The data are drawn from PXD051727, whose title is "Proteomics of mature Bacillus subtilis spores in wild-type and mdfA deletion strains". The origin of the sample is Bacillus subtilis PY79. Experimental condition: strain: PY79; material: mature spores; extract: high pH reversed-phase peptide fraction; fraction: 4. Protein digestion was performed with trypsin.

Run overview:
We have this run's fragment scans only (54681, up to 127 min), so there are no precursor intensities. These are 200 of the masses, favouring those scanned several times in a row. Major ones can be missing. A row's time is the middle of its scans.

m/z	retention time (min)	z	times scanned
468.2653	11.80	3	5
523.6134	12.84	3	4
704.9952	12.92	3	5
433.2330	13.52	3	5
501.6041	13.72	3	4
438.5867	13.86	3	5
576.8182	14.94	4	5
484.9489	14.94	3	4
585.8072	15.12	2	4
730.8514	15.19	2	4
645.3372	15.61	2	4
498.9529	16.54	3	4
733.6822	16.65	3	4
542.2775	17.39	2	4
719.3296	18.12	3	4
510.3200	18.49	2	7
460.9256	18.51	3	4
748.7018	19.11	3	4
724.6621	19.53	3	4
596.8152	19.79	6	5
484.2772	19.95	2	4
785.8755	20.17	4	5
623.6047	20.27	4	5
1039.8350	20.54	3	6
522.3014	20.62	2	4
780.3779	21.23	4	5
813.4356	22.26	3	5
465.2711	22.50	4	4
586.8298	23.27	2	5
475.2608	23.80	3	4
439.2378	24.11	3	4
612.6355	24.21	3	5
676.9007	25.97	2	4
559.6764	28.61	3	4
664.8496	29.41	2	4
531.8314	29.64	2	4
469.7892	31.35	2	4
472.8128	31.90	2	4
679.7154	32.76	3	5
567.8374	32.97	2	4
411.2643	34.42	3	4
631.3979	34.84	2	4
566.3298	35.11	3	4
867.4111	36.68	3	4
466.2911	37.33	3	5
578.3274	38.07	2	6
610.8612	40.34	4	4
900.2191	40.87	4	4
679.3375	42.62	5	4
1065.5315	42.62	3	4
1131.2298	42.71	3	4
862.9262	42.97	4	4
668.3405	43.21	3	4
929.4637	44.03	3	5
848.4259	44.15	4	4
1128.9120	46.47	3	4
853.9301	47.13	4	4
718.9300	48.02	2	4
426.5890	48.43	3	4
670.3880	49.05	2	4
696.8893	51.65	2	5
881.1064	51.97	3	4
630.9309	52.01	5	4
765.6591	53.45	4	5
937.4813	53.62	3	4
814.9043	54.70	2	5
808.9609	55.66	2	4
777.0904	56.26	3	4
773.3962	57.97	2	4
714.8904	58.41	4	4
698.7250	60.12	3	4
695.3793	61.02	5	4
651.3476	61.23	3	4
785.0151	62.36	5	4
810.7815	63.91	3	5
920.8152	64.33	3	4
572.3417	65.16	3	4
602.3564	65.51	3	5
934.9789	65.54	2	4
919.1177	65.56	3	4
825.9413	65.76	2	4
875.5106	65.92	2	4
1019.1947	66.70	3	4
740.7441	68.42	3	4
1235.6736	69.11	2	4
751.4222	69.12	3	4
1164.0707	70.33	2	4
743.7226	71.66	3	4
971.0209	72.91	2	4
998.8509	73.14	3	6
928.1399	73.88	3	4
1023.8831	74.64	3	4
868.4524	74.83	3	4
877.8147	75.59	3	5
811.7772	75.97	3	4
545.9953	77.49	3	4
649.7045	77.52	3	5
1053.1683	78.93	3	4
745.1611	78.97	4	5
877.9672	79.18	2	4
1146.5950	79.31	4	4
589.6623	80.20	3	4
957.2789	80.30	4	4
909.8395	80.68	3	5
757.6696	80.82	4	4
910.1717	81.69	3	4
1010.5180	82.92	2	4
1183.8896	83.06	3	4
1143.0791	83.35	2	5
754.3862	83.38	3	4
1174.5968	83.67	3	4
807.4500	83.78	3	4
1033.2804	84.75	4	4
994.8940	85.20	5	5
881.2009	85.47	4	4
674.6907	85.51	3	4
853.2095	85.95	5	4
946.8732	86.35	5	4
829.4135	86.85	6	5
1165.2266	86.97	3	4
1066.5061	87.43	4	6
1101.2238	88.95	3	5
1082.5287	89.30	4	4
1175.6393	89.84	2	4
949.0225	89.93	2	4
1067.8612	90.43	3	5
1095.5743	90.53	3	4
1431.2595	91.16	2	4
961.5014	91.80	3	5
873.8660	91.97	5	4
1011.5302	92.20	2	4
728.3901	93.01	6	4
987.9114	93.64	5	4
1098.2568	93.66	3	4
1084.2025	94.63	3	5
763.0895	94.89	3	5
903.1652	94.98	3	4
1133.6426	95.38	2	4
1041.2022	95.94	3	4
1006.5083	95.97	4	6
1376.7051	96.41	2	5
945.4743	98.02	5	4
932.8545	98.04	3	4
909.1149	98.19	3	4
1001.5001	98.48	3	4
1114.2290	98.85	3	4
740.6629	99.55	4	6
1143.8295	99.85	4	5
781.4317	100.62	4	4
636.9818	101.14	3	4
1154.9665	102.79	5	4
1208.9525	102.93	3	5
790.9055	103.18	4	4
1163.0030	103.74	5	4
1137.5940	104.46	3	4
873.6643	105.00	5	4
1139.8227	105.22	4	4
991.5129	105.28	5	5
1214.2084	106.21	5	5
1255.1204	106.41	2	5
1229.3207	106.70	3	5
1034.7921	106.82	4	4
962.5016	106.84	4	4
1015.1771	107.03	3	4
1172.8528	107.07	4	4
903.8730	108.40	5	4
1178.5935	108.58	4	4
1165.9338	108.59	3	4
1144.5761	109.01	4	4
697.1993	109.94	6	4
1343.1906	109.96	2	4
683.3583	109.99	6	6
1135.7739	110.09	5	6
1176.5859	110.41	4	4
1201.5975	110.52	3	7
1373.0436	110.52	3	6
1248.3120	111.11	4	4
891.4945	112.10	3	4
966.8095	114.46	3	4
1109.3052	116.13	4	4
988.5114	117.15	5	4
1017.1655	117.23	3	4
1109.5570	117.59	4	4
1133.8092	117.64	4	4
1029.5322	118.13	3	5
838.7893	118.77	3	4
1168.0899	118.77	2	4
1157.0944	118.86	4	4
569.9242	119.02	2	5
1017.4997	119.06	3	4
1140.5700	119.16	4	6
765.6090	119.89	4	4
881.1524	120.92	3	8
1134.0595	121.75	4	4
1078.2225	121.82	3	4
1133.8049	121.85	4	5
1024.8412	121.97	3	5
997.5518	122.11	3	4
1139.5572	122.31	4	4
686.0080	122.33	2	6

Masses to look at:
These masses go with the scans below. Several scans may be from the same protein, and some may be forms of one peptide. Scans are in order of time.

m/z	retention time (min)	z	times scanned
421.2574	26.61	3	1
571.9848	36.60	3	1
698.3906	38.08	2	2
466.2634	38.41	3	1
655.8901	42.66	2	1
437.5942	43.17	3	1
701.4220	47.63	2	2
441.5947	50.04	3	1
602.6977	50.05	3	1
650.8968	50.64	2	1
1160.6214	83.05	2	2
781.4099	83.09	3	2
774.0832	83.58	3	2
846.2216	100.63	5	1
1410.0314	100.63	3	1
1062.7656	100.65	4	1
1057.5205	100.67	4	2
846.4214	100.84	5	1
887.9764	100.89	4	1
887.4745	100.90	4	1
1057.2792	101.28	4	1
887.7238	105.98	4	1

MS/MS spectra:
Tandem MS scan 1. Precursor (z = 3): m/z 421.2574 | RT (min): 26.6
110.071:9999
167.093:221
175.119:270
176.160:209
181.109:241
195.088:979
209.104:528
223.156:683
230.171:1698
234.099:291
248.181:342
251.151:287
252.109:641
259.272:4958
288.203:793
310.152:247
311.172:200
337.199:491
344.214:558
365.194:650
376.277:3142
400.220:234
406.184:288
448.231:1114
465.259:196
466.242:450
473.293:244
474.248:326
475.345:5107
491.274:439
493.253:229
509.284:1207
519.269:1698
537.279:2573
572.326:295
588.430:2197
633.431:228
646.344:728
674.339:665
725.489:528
ID: HGGLTAHIVK(tmt)
Conf.: almost certain
From: Probable inactive metalloprotease YmfF (ymfF, O31764)
Annotation:
mz,ion
110.071,immonium H
167.093,a2+
181.109,AH-CO internal
195.088,b2+
209.104,AH internal
223.156,HI-CO internal
230.171,tag ion
234.099,b3-H2O+
251.151,HI internal
252.109,b3+
310.152,TAH internal
337.199,a4+
365.194,b4+
376.277,y1+
448.231,b5-H2O+
466.242,b5+
475.345,y2+
509.284,a6+
519.269,b6-H2O+
537.279,b6+
588.430,y3+
646.344,a7+
674.339,b7+
725.489,y4+

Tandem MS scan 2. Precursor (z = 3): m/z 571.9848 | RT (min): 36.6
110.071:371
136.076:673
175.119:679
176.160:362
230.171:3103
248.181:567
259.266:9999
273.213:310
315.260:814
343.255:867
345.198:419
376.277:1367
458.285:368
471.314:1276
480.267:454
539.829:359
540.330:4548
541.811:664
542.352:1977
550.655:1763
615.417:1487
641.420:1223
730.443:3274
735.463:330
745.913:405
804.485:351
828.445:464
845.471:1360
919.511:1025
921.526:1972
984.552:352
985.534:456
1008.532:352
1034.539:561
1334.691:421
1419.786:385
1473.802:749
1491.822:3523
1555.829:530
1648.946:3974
ID: (tmt)-IQAVYDDK(tmt)M(ox)R as its M+1 isotope
Conf.: almost certain
From: Probable inactive metalloprotease YmfF (ymfF, O31764)
Annotation:
mz,ion
136.076,immonium Y
175.119,y1+
230.171,tag ion
315.260,a1+
343.255,b1+
471.314,b2+
542.352,b3+
615.417,y3-CH4SO+
641.420,b4+
730.443,y4-CH4SO+
804.485,b5+
845.471,y5-CH4SO+
919.511,b6+
1008.532,y6-CH4SO+
1034.539,b7+

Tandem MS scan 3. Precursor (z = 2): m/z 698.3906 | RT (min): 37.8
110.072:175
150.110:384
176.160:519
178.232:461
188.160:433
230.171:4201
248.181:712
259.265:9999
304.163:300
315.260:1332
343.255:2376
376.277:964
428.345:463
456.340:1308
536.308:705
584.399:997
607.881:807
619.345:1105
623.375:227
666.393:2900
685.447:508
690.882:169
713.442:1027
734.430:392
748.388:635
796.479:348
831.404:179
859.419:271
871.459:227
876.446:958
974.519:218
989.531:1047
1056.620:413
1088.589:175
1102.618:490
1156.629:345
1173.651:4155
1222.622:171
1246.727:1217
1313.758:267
ID: (tmt)-LIQEM(ox)C(cam)K(tmt)
Conf.: almost certain
From: Probable inactive metalloprotease YmfF (ymfF, O31764)
Annotation:
mz,ion
230.171,tag ion
315.260,a1+
343.255,b1+
376.277,y1+
428.345,a2+
456.340,b2+
536.308,y2+
584.399,b3+
619.345,y3-CH4SO+
666.393,prec-CH4SO++
685.447,a4+
713.442,b4+
748.388,y4-CH4SO+
796.479,b5-CH4SO+
876.446,y5-CH4SO+
989.531,y6-CH4SO+

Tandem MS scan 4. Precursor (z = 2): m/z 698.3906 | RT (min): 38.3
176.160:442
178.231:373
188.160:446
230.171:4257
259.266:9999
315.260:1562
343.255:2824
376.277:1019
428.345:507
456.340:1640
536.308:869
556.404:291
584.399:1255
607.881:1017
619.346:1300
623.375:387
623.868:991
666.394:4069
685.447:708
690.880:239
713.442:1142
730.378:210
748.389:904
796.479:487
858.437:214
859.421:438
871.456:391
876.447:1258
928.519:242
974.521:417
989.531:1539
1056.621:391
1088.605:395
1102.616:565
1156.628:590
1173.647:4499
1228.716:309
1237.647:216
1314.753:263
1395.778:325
Same precursor as scan 3. The peaks in common include scan 3's b1+, b2+, b3+, b4+, y1+ and y2+.
ID: (tmt)-LIQEM(ox)C(cam)K(tmt)
Conf.: almost certain
From: Probable inactive metalloprotease YmfF (ymfF, O31764)
Annotation:
mz,ion
230.171,tag ion
315.260,a1+
343.255,b1+
376.277,y1+
428.345,a2+
456.340,b2+
536.308,y2+
556.404,a3+
584.399,b3+
619.346,y3-CH4SO+
666.394,prec-CH4SO++
685.447,a4+
713.442,b4+
748.389,y4-CH4SO+
796.479,b5-CH4SO+
876.447,y5-CH4SO+
989.531,y6-CH4SO+
1395.778,prec+

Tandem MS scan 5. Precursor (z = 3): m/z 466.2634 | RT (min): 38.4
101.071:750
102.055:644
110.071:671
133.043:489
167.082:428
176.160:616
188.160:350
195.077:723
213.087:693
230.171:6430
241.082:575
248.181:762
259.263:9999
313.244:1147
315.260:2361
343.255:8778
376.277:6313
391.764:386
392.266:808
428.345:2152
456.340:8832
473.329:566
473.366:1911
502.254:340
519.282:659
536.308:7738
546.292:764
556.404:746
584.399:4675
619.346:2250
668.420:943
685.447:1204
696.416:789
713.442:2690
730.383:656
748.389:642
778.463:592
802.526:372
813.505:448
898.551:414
ID: (tmt)-LIQEM(ox)C(cam)K(tmt) as its M+1 isotope
Conf.: almost certain
From: Probable inactive metalloprotease YmfF (ymfF, O31764)
Annotation:
mz,ion
101.071,immonium Q
102.055,immonium E
133.043,immonium C(cam)
230.171,tag ion
315.260,a1+
343.255,b1+
376.277,y1+
428.345,a2+
456.340,b2+
519.282,y2-NH3+
536.308,y2+
556.404,a3+
584.399,b3+
619.346,y3-CH4SO+
685.447,a4+
696.416,b4-NH3+
713.442,b4+
748.389,y4-CH4SO+

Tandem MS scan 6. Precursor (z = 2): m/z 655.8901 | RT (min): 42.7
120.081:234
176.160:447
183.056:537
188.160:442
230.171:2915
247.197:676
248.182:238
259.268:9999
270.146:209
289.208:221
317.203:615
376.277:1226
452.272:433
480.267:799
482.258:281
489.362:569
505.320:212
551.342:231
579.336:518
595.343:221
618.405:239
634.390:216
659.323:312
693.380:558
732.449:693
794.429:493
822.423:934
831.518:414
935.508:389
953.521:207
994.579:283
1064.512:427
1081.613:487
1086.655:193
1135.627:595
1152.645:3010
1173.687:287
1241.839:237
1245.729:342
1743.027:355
ID: (tmt)-SYVNELK(tmt)
Conf.: almost certain
From: Probable inactive metalloprotease YmfF (ymfF, O31764)
Annotation:
mz,ion
230.171,tag ion
289.208,a1+
317.203,b1+
376.277,y1+
452.272,a2+
480.267,b2+
489.362,y2+
551.342,a3+
579.336,b3+
618.405,y3+
693.380,b4+
732.449,y4+
794.429,a5+
822.423,b5+
831.518,y5+
935.508,b6+
994.579,y6+

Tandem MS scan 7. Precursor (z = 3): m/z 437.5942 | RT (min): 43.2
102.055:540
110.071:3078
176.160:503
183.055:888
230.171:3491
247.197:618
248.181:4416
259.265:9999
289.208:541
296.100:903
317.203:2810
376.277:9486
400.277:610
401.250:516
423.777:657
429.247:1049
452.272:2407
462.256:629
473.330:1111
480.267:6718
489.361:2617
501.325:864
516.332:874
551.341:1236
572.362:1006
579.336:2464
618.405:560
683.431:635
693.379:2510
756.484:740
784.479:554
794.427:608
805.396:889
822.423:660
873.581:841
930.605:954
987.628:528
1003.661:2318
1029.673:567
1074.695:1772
The same neutral mass as scan 6, at another charge. The peaks in common include that scan's b1+, b2+, b3+, b4+, b5+, y1+, y2+ and y3+.
ID: (tmt)-SYVNELK(tmt)
Conf.: almost certain
From: Probable inactive metalloprotease YmfF (ymfF, O31764)
Annotation:
mz,ion
102.055,immonium E
230.171,tag ion
289.208,a1+
317.203,b1+
376.277,y1+
452.272,a2+
462.256,b2-H2O+
480.267,b2+
489.361,y2+
551.341,a3+
579.336,b3+
618.405,y3+
693.379,b4+
794.427,a5+
805.396,b5-NH3+
822.423,b5+

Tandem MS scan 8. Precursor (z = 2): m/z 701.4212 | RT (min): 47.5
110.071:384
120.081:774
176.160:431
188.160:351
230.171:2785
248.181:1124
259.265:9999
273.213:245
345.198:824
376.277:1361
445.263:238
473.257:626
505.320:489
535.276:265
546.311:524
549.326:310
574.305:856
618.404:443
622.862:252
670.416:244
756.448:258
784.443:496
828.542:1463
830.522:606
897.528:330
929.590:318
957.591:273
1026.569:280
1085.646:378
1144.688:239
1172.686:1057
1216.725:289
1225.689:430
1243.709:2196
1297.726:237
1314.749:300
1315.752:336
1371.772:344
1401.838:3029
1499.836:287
ID: (tmt)-DQTPLLEK(tmt)
Conf.: almost certain
From: Probable inactive metalloprotease YmfF (ymfF, O31764)
Annotation:
mz,ion
230.171,tag ion
345.198,b1+
376.277,y1+
445.263,a2+
473.257,b2+
505.320,y2+
546.311,a3+
574.305,b3+
618.404,y3+
756.448,a5+
784.443,b5+
828.542,y5+
897.528,b6+
929.590,y6+
1026.569,b7+
1401.838,prec+

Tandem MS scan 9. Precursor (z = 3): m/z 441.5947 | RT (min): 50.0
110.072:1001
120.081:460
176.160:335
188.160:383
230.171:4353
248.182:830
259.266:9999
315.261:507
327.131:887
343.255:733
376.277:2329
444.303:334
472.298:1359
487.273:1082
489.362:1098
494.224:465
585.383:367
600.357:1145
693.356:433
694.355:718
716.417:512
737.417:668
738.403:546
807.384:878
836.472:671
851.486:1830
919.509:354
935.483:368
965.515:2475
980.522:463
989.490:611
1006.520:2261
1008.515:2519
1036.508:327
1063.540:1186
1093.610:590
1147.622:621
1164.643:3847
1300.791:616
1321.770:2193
ID: (tmt)-LEIPNEK(tmt) with a sodium ion in place of a proton (+21.982 Da); the site is not settled
Conf.: highly likely
From: Probable inactive metalloprotease YmfF (ymfF, O31764)
Annotation:
mz,ion
230.171,tag ion
315.261,a1+
343.255,b1+
376.277,y1+
444.303,a2+
472.298,b2+
585.383,b3+
738.403,y4+
851.486,y5+
980.522,y6+

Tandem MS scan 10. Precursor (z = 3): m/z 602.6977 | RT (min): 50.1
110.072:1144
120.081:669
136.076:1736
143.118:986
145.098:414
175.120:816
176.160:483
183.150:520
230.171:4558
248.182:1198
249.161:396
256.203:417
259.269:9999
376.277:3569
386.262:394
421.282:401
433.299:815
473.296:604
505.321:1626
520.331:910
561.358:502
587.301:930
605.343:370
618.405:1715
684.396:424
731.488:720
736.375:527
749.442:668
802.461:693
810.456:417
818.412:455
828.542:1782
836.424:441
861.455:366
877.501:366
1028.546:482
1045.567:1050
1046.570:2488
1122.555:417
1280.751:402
Relative to scan 8, this peptide measures about 404.24 Da heavier. The peaks in common include scan 8's y1+, y2+, y3+ and y5+. Moved by the same mass: scan 8's b1+ to 749.442 (b4+ here), b2+ to 877.501 (b5+ here).
ID: YLK(tmt)DQTPLLEK(tmt)
Conf.: almost certain
From: Probable inactive metalloprotease YmfF (ymfF, O31764)
Annotation:
mz,ion
136.076,immonium Y
230.171,tag ion
249.161,a2+
376.277,y1+
505.321,y2+
618.405,y3+
731.488,y4+
749.442,b4+
828.542,y5+
877.501,b5+

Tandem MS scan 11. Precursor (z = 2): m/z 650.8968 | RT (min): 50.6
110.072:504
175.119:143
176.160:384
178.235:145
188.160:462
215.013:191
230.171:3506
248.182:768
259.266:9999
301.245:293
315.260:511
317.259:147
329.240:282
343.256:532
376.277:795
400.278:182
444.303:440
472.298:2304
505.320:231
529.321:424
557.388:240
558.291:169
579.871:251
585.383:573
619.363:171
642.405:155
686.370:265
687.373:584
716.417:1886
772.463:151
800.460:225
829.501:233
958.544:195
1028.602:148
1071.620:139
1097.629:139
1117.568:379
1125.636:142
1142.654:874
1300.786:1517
Compared with scan 9, this peptide measures about 21.98 Da lighter. The peaks in common include scan 9's b1+, b2+, b3+ and y1+. Moved by the same mass: scan 9's y4+ to 716.417, y5+ to 829.501, y6+ to 958.544.
ID: (tmt)-LEIPNEK(tmt)
Conf.: almost certain
From: Probable inactive metalloprotease YmfF (ymfF, O31764)
Annotation:
mz,ion
230.171,tag ion
315.260,a1+
343.256,b1+
376.277,y1+
444.303,a2+
472.298,b2+
505.320,y2+
557.388,a3+
585.383,b3+
619.363,y3+
716.417,y4+
829.501,y5+
958.544,y6+
1300.786,prec+

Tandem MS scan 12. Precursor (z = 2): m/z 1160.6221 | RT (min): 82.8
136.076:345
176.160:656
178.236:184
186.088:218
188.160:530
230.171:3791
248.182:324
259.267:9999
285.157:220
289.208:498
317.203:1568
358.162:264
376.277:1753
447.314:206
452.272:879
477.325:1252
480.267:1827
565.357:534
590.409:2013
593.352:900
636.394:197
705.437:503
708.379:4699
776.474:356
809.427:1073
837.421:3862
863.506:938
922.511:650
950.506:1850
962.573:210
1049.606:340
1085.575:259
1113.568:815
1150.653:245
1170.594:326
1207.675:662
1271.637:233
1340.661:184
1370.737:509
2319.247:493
ID: (tmt)-SYLDELYGTSVSADLTK(tmt)
Conf.: almost certain
From: Probable inactive metalloprotease YmfF (ymfF, O31764)
Annotation:
mz,ion
136.076,immonium Y
230.171,tag ion
289.208,a1+
317.203,b1+
358.162,LDE internal
376.277,y1+
452.272,a2+
477.325,y2+
480.267,b2+
565.357,a3+
590.409,y3+
593.352,b3+
705.437,y4+
708.379,b4+
776.474,y5+
809.427,a5+
837.421,b5+
863.506,y6+
922.511,a6+
950.506,b6+
962.573,y7+
1049.606,y8+
1085.575,a7+
1113.568,b7+
1150.653,y9+
1170.594,b8+
1207.675,y10+
1271.637,b9+
1340.661,b10-H2O+
1370.737,y11+

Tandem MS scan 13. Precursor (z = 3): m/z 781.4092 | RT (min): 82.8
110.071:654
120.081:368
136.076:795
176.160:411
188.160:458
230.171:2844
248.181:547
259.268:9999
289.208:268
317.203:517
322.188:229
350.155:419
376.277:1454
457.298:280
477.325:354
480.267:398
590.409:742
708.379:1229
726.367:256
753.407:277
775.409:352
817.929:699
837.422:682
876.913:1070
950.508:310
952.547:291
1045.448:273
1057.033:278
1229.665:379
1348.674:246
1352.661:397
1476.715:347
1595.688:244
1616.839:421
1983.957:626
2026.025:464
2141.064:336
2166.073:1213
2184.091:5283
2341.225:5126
Against scan 12, the neutral mass is about 21.98 Da heavier. The peaks in common include that scan's b1+, b2+, b4+, b5+, b6+, y1+, y2+ and y3+. Moved by the same mass: scan 12's y10+ to 1229.665.
ID: (tmt)-SYLDELYGTSVSADLTK(tmt) and a sodium ion in place of a proton (+21.982 Da), position not fixed by the fragments
Conf.: highly likely
From: Probable inactive metalloprotease YmfF (ymfF, O31764)
Annotation:
mz,ion
136.076,immonium Y
230.171,tag ion
289.208,a1+
317.203,b1+
376.277,y1+
477.325,y2+
480.267,b2+
590.409,y3+
708.379,b4+
753.407,y12++
775.409,prec-H2O+++
817.929,y13++
837.422,b5+
950.508,b6+
1229.665,y10+
1616.839,y13-H2O+
2026.025,y16+

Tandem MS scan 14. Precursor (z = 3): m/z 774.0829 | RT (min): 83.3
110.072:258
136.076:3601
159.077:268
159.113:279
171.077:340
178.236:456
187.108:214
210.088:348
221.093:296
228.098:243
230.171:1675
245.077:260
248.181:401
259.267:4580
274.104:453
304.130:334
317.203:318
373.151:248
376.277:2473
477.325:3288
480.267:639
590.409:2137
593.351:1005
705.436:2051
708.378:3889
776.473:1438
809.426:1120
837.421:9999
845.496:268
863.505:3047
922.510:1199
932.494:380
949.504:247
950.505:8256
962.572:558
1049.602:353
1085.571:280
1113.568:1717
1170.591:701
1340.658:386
Same neutral mass as scan 12, in a different charge state. Recurring here: that scan's y1+, y2+, y3+, y4+, y5+, y6+, y7+ and y8+.
ID: (tmt)-SYLDELYGTSVSADLTK(tmt)
Conf.: almost certain
From: Probable inactive metalloprotease YmfF (ymfF, O31764)
Annotation:
mz,ion
136.076,immonium Y
159.077,GT internal
159.113,SV-CO internal
187.108,SV internal
221.093,YG internal
230.171,tag ion
245.077,DE internal
274.104,SAD internal
317.203,b1+
376.277,y1+
477.325,y2+
480.267,b2+
590.409,y3+
593.351,b3+
705.436,y4+
708.378,b4+
776.473,y5+
809.426,a5+
837.421,b5+
845.496,y6-H2O+
863.505,y6+
922.510,a6+
932.494,b6-H2O+
950.505,b6+
962.572,y7+
1049.602,y8+
1085.571,a7+
1113.568,b7+
1170.591,b8+
1340.658,b10-H2O+

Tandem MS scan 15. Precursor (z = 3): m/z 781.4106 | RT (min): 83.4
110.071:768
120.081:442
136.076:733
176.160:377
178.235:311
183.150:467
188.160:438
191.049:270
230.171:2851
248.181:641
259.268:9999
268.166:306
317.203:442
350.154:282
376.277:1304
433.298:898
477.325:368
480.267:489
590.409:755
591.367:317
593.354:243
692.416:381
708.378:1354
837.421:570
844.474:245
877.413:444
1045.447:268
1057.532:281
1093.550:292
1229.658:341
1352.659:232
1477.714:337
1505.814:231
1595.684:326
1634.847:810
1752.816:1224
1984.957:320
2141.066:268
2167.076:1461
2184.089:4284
The same precursor as scan 13. Shared peaks include that scan's b1+, b2+, b4+, b5+, y1+, y2+, y3+ and y10+.
ID: (tmt)-SYLDELYGTSVSADLTK(tmt) with a sodium ion in place of a proton (+21.982 Da); the site is not settled
Conf.: highly likely
From: Probable inactive metalloprotease YmfF (ymfF, O31764)
Annotation:
mz,ion
136.076,immonium Y
230.171,tag ion
317.203,b1+
376.277,y1+
477.325,y2+
480.267,b2+
590.409,y3+
593.354,b3+
708.378,b4+
837.421,b5+
1229.658,y10+
1505.814,y12+
1634.847,y13+
1752.816,b14+

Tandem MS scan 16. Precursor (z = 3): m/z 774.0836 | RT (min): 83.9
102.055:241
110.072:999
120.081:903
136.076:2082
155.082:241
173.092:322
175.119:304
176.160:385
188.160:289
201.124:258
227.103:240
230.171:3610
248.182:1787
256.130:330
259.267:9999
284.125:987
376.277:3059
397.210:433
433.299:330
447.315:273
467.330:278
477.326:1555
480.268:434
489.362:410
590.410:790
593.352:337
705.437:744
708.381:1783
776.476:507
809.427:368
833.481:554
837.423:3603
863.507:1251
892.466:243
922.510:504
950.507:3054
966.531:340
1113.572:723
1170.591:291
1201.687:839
The same neutral mass as scan 12, at another charge. The peaks in common include scan 12's b7+, b8+, y1+, y2+, y3+, y4+, y5+ and y6+.
ID: (tmt)-SYLDELYGTSVSADLTK(tmt)
Conf.: almost certain
From: Probable inactive metalloprotease YmfF (ymfF, O31764)
Annotation:
mz,ion
102.055,immonium E
136.076,immonium Y
230.171,tag ion
376.277,y1+
477.326,y2+
480.268,b2+
590.410,y3+
593.352,b3+
705.437,y4+
708.381,b4+
776.476,y5+
809.427,a5+
837.423,b5+
863.507,y6+
922.510,a6+
950.507,b6+
1113.572,b7+
1170.591,b8+

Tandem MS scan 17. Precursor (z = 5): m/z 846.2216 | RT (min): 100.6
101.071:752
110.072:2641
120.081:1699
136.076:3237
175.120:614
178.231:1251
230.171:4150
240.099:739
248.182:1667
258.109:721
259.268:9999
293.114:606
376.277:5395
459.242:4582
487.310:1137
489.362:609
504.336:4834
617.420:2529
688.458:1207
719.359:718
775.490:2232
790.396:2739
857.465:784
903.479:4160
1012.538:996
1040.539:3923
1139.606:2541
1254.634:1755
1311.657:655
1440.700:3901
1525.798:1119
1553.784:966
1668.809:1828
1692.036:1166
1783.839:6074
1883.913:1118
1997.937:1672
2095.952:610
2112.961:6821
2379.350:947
ID: (tmt)-NDPYALHVN(deam)GEIDDVDDITAEQLYETYQSAIQK(tmt)
Conf.: almost certain
From: Probable inactive metalloprotease YmfF (ymfF, O31764)
Annotation:
mz,ion
101.071,immonium Q
110.072,immonium H
136.076,immonium Y
230.171,tag ion
240.099,EQ-H2O internal
258.109,EQ internal
293.114,YE internal
376.277,y1+
459.242,b2+
487.310,y2-NH3+
504.336,y2+
617.420,y3+
688.458,y4+
719.359,b4+
775.490,y5+
790.396,b5+
903.479,b6+
1012.538,a7+
1040.539,b7+
1139.606,b8+
1254.634,b9+
1311.657,b10+
1440.700,b11+
1525.798,a12+
1553.784,b12+
1668.809,b13+
1783.839,b14+
1997.937,b16+
2095.952,b17-NH3+
2112.961,b17+

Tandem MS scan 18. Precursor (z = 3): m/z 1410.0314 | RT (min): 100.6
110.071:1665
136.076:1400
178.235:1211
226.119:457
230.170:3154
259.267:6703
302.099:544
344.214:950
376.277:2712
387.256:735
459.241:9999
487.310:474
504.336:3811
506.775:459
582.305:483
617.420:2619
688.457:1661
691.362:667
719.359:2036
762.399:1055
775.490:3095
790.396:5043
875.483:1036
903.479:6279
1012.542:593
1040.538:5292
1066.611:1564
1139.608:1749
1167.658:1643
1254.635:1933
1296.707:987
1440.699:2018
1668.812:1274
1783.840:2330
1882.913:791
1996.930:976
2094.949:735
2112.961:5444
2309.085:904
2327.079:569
ID: (tmt)-NDPYALHVN(deam)GEIDDVDDITAEQLYETYQSAIQK(tmt) as its M+1 isotope
Conf.: highly likely
From: Probable inactive metalloprotease YmfF (ymfF, O31764)
Annotation:
mz,ion
110.071,immonium H
136.076,immonium Y
230.170,tag ion
302.099,N(deam)GE internal
344.214,b1+
376.277,y1+
459.241,b2+
487.310,y2-NH3+
504.336,y2+
582.305,PYALH internal
617.420,y3+
688.457,y4+
691.362,a4+
719.359,b4+
762.399,a5+
775.490,y5+
790.396,b5+
875.483,a6+
903.479,b6+
1012.542,a7+
1040.538,b7+
1066.611,y7+
1139.608,b8+
1167.658,y8+
1254.635,b9+
1296.707,y9+
1440.699,b11+
1668.812,b13+
1783.840,b14+
1882.913,b15+
2094.949,b17-H2O+
2112.961,b17+
2309.085,b19-H2O+
2327.079,b19+

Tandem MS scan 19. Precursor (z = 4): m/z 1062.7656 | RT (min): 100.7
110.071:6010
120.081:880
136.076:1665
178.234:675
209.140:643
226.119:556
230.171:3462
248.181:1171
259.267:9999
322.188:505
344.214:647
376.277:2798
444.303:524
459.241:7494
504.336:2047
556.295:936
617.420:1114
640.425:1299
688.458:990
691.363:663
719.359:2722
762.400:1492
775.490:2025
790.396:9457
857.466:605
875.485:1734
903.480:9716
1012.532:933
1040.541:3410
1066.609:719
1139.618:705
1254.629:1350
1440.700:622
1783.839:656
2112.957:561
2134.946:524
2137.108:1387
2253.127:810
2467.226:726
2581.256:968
Relative to scan 17, the neutral mass is about 20.96 Da heavier. Shared peaks include scan 17's b6+, b7+, b8+, y1+, y2+, y3+, y4+ and y5+.
ID: (tmt)-NDPYALHVNGEIDDVDDITAEQLYETYQSAIQK(tmt), carrying a sodium ion in place of a proton (+21.982 Da) at an undetermined site
Conf.: highly likely
From: Probable inactive metalloprotease YmfF (ymfF, O31764)
Annotation:
mz,ion
110.071,immonium H
136.076,immonium Y
230.171,tag ion
322.188,ALH internal
344.214,b1+
376.277,y1+
459.241,b2+
504.336,y2+
556.295,b3+
617.420,y3+
688.458,y4+
691.363,a4+
719.359,b4+
762.400,a5+
775.490,y5+
790.396,b5+
875.485,a6+
903.480,b6+
1040.541,b7+
1066.609,y7+
1139.618,b8+
2137.108,y16+
2581.256,y20+

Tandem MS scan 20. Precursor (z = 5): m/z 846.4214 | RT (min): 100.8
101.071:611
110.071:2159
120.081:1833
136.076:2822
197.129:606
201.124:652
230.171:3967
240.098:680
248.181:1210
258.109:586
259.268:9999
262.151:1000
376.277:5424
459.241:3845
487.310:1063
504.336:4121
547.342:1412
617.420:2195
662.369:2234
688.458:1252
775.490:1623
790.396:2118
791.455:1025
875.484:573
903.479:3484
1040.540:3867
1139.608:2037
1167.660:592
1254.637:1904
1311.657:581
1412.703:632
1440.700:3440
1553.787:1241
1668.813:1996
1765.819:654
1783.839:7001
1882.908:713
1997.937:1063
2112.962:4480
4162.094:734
ID: (tmt)-NDPYALHVN(deam)GEIDDVDDITAEQLYETYQSAIQK(tmt) as its M+1 isotope
Conf.: highly likely
From: Probable inactive metalloprotease YmfF (ymfF, O31764)
Annotation:
mz,ion
101.071,immonium Q
110.071,immonium H
136.076,immonium Y
230.171,tag ion
240.098,EQ-H2O internal
258.109,EQ internal
376.277,y1+
459.241,b2+
487.310,y2-NH3+
504.336,y2+
617.420,y3+
688.458,y4+
775.490,y5+
790.396,b5+
875.484,a6+
903.479,b6+
1040.540,b7+
1139.608,b8+
1167.660,y8+
1254.637,b9+
1311.657,b10+
1412.703,a11+
1440.700,b11+
1553.787,b12+
1668.813,b13+
1765.819,b14-H2O+
1783.839,b14+
1882.908,b15+
1997.937,b16+
2112.962,b17+

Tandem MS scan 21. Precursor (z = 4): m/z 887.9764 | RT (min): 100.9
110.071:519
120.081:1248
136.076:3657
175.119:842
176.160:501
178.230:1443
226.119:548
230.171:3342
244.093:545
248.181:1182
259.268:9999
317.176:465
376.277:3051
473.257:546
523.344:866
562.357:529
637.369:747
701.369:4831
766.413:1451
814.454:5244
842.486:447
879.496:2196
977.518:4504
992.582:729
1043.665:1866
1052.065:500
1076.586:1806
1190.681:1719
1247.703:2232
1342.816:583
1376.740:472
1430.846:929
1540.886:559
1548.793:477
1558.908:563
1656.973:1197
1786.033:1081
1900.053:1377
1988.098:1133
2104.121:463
ID: (tmt)-DQLDLYVVGDVDSN(deam)QVQSAIDK(tmt)YFK(tmt) as its M+1 isotope
Conf.: about even
Other possibilities: (tmt)-DQLDLYVVGDVDSNQ(deam)VQSAIDK(tmt)YFK(tmt) as its M+1 isotope, less likely
From: Probable inactive metalloprotease YmfF (ymfF, O31764), if the peptide is right
Annotation (top candidate):
mz,ion
120.081,immonium F
136.076,immonium Y
230.171,tag ion
244.093,N(deam)Q internal
376.277,y1+
473.257,b2+
523.344,y2+
701.369,b4+
814.454,b5+
977.518,b6+
1043.665,y4+
1076.586,b7+
1342.816,y7+
1540.886,y9-NH3+
1656.973,y10+
1900.053,y12+

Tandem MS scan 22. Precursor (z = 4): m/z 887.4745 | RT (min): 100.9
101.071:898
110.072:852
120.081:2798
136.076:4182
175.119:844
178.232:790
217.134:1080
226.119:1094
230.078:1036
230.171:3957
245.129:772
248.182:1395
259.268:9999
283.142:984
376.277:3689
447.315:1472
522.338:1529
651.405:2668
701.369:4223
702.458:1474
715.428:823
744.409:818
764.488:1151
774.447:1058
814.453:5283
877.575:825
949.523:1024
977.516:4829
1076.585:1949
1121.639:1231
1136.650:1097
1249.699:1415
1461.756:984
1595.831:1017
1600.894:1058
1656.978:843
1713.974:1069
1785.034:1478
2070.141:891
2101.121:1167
ID: (tmt)-DQLDLYVVGDVDSNQVQSAIDK(tmt)YFK(tmt)
Conf.: highly likely
From: Probable inactive metalloprotease YmfF (ymfF, O31764)
Annotation:
mz,ion
101.071,immonium Q
120.081,immonium F
136.076,immonium Y
230.171,tag ion
376.277,y1+
522.338,y4++
701.369,b4+
715.428,y8++
814.453,b5+
949.523,y21+++
977.516,b6+
1076.585,b7+
1656.978,y10+
1785.034,y11+
2101.121,y14+

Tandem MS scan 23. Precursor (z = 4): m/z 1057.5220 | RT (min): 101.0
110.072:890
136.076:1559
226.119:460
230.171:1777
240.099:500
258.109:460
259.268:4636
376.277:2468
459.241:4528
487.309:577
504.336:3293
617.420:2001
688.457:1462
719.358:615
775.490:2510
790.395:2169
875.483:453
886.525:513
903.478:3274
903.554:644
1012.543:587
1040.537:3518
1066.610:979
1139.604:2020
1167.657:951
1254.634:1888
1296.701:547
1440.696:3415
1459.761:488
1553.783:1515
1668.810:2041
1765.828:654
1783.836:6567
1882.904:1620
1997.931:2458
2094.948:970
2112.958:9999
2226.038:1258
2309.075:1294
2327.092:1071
The same neutral mass as scan 17, at another charge and at about the same time. Recurring here: scan 17's b14+, b16+, b17+, y1+, y2+, y3+, y4+ and y5+.
ID: (tmt)-NDPYALHVN(deam)GEIDDVDDITAEQLYETYQSAIQK(tmt)
Conf.: almost certain
From: Probable inactive metalloprotease YmfF (ymfF, O31764)
Annotation:
mz,ion
110.072,immonium H
136.076,immonium Y
230.171,tag ion
240.099,EQ-H2O internal
258.109,EQ internal
376.277,y1+
459.241,b2+
487.309,y2-NH3+
504.336,y2+
617.420,y3+
688.457,y4+
719.358,b4+
775.490,y5+
790.395,b5+
875.483,a6+
886.525,y6-NH3+
903.478,b6+
903.554,y6+
1012.543,a7+
1040.537,b7+
1066.610,y7+
1139.604,b8+
1167.657,y8+
1254.634,b9+
1296.701,y9+
1440.696,b11+
1459.761,y10+
1553.783,b12+
1668.810,b13+
1765.828,b14-H2O+
1783.836,b14+
1882.904,b15+
1997.931,b16+
2094.948,b17-H2O+
2112.958,b17+
2226.038,b18+
2309.075,b19-H2O+
2327.092,b19+

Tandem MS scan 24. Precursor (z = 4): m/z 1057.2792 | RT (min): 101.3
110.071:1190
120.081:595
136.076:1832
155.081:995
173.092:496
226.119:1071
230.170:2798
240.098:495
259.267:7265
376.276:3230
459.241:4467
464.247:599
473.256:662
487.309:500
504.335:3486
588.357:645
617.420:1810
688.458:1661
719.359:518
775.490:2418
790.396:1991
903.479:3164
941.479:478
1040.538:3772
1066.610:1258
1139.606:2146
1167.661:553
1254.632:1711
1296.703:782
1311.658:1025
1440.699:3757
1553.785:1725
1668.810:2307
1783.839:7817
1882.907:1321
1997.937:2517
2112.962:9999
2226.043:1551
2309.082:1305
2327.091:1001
Compared with scan 23, this peptide measures about 0.97 Da lighter. Recurring here: that scan's y1+, y2+, y3+, y4+, y5+, y7+, y8+ and y9+.
ID: (tmt)-NDPYALHVNGEIDDVDDITAEQLYETYQSAIQK(tmt)
Conf.: highly likely
From: Probable inactive metalloprotease YmfF (ymfF, O31764)
Annotation:
mz,ion
110.071,immonium H
136.076,immonium Y
155.081,TA-H2O internal
173.092,TA internal
230.170,tag ion
376.276,y1+
459.241,b2+
487.309,y2-NH3+
504.335,y2+
617.420,y3+
688.458,y4+
719.359,b4+
775.490,y5+
790.396,b5+
903.479,b6+
1040.538,b7+
1066.610,y7+
1139.606,b8+
1167.661,y8+
1296.703,y9+
2309.082,b19-NH3+

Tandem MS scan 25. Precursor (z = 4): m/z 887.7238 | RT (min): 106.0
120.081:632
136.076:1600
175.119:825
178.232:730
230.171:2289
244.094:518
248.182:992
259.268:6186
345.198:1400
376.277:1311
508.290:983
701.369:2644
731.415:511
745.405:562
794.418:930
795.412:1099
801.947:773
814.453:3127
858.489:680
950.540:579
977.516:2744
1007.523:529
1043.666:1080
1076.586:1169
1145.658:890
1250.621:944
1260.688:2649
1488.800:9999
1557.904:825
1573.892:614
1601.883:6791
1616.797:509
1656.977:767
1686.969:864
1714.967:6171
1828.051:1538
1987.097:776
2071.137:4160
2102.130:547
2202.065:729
Relative to scan 22, this peptide measures about 1.00 Da heavier. The peaks in common include scan 22's b4+, b5+, b6+, b7+, y1+ and y10+. Moved by the same mass: scan 22's y14+ to 2102.130.
ID: (tmt)-DQLDLYVVGDVDSN(deam)QVQSAIDK(tmt)YFK(tmt)
Conf.: more likely than not
Other possibilities: (tmt)-DQLDLYVVGDVDSNQ(deam)VQSAIDK(tmt)YFK(tmt), less likely
Positional isomers that this scan does not fully resolve.
From: Probable inactive metalloprotease YmfF (ymfF, O31764)
Annotation (top candidate):
mz,ion
120.081,immonium F
136.076,immonium Y
230.171,tag ion
345.198,b1+
376.277,y1+
701.369,b4+
814.453,b5+
950.540,y12++
977.516,b6+
1043.666,y4+
1076.586,b7+
1557.904,y9+
1656.977,y10+
1987.097,y13+
2102.130,y14+

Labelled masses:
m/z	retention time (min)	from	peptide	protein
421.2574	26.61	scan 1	HGGLTAHIVK(tmt)	ymfF
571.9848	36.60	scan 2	(tmt)-IQAVYDDK(tmt)M(ox)R as its M+1 isotope	ymfF
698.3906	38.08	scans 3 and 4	(tmt)-LIQEM(ox)C(cam)K(tmt)	ymfF
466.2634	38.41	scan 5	(tmt)-LIQEM(ox)C(cam)K(tmt) as its M+1 isotope	ymfF
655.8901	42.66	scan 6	(tmt)-SYVNELK(tmt)	ymfF
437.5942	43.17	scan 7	(tmt)-SYVNELK(tmt)	ymfF
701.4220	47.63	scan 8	(tmt)-DQTPLLEK(tmt)	ymfF
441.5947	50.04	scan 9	(tmt)-LEIPNEK(tmt) with a sodium ion in place of a proton (+21.982 Da) (unlocalised)	ymfF
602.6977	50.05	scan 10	YLK(tmt)DQTPLLEK(tmt)	ymfF
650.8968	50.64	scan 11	(tmt)-LEIPNEK(tmt)	ymfF
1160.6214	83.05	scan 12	(tmt)-SYLDELYGTSVSADLTK(tmt)	ymfF
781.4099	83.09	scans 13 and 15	(tmt)-SYLDELYGTSVSADLTK(tmt) with a sodium ion in place of a proton (+21.982 Da) (unlocalised)	ymfF
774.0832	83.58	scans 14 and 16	(tmt)-SYLDELYGTSVSADLTK(tmt)	ymfF
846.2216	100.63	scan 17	(tmt)-NDPYALHVN(deam)GEIDDVDDITAEQLYETYQSAIQK(tmt)	ymfF
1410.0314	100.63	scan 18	(tmt)-NDPYALHVN(deam)GEIDDVDDITAEQLYETYQSAIQK(tmt) as its M+1 isotope	ymfF
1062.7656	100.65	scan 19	(tmt)-NDPYALHVNGEIDDVDDITAEQLYETYQSAIQK(tmt) with a sodium ion in place of a proton (+21.982 Da) (unlocalised)	ymfF
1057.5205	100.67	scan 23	(tmt)-NDPYALHVN(deam)GEIDDVDDITAEQLYETYQSAIQK(tmt)	ymfF
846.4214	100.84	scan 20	(tmt)-NDPYALHVN(deam)GEIDDVDDITAEQLYETYQSAIQK(tmt) as its M+1 isotope	ymfF
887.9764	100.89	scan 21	(tmt)-DQLDLYVVGDVDSN(deam)QVQSAIDK(tmt)YFK(tmt) as its M+1 isotope (uncertain)	ymfF, if the peptide is right
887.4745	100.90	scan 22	(tmt)-DQLDLYVVGDVDSNQVQSAIDK(tmt)YFK(tmt)	ymfF
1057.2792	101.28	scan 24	(tmt)-NDPYALHVNGEIDDVDDITAEQLYETYQSAIQK(tmt)	ymfF
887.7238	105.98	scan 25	(tmt)-DQLDLYVVGDVDSN(deam)QVQSAIDK(tmt)YFK(tmt) (site uncertain)	ymfF

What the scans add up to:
- Scans 1, 2, 3, 4, 5, 6, 7, 8, 9, 10, 11, 12, 13, 14, 15, 16, 17, 18, 19, 20, 22, 23, 24 and 25: 10 peptides of Probable inactive metalloprotease YmfF (ymfF, O31764). These scans cover residues 2-8, 11-20, 67-83, 94-111, 146-155 and 161-225 of its 426 residues. Scan 21 may belong here too.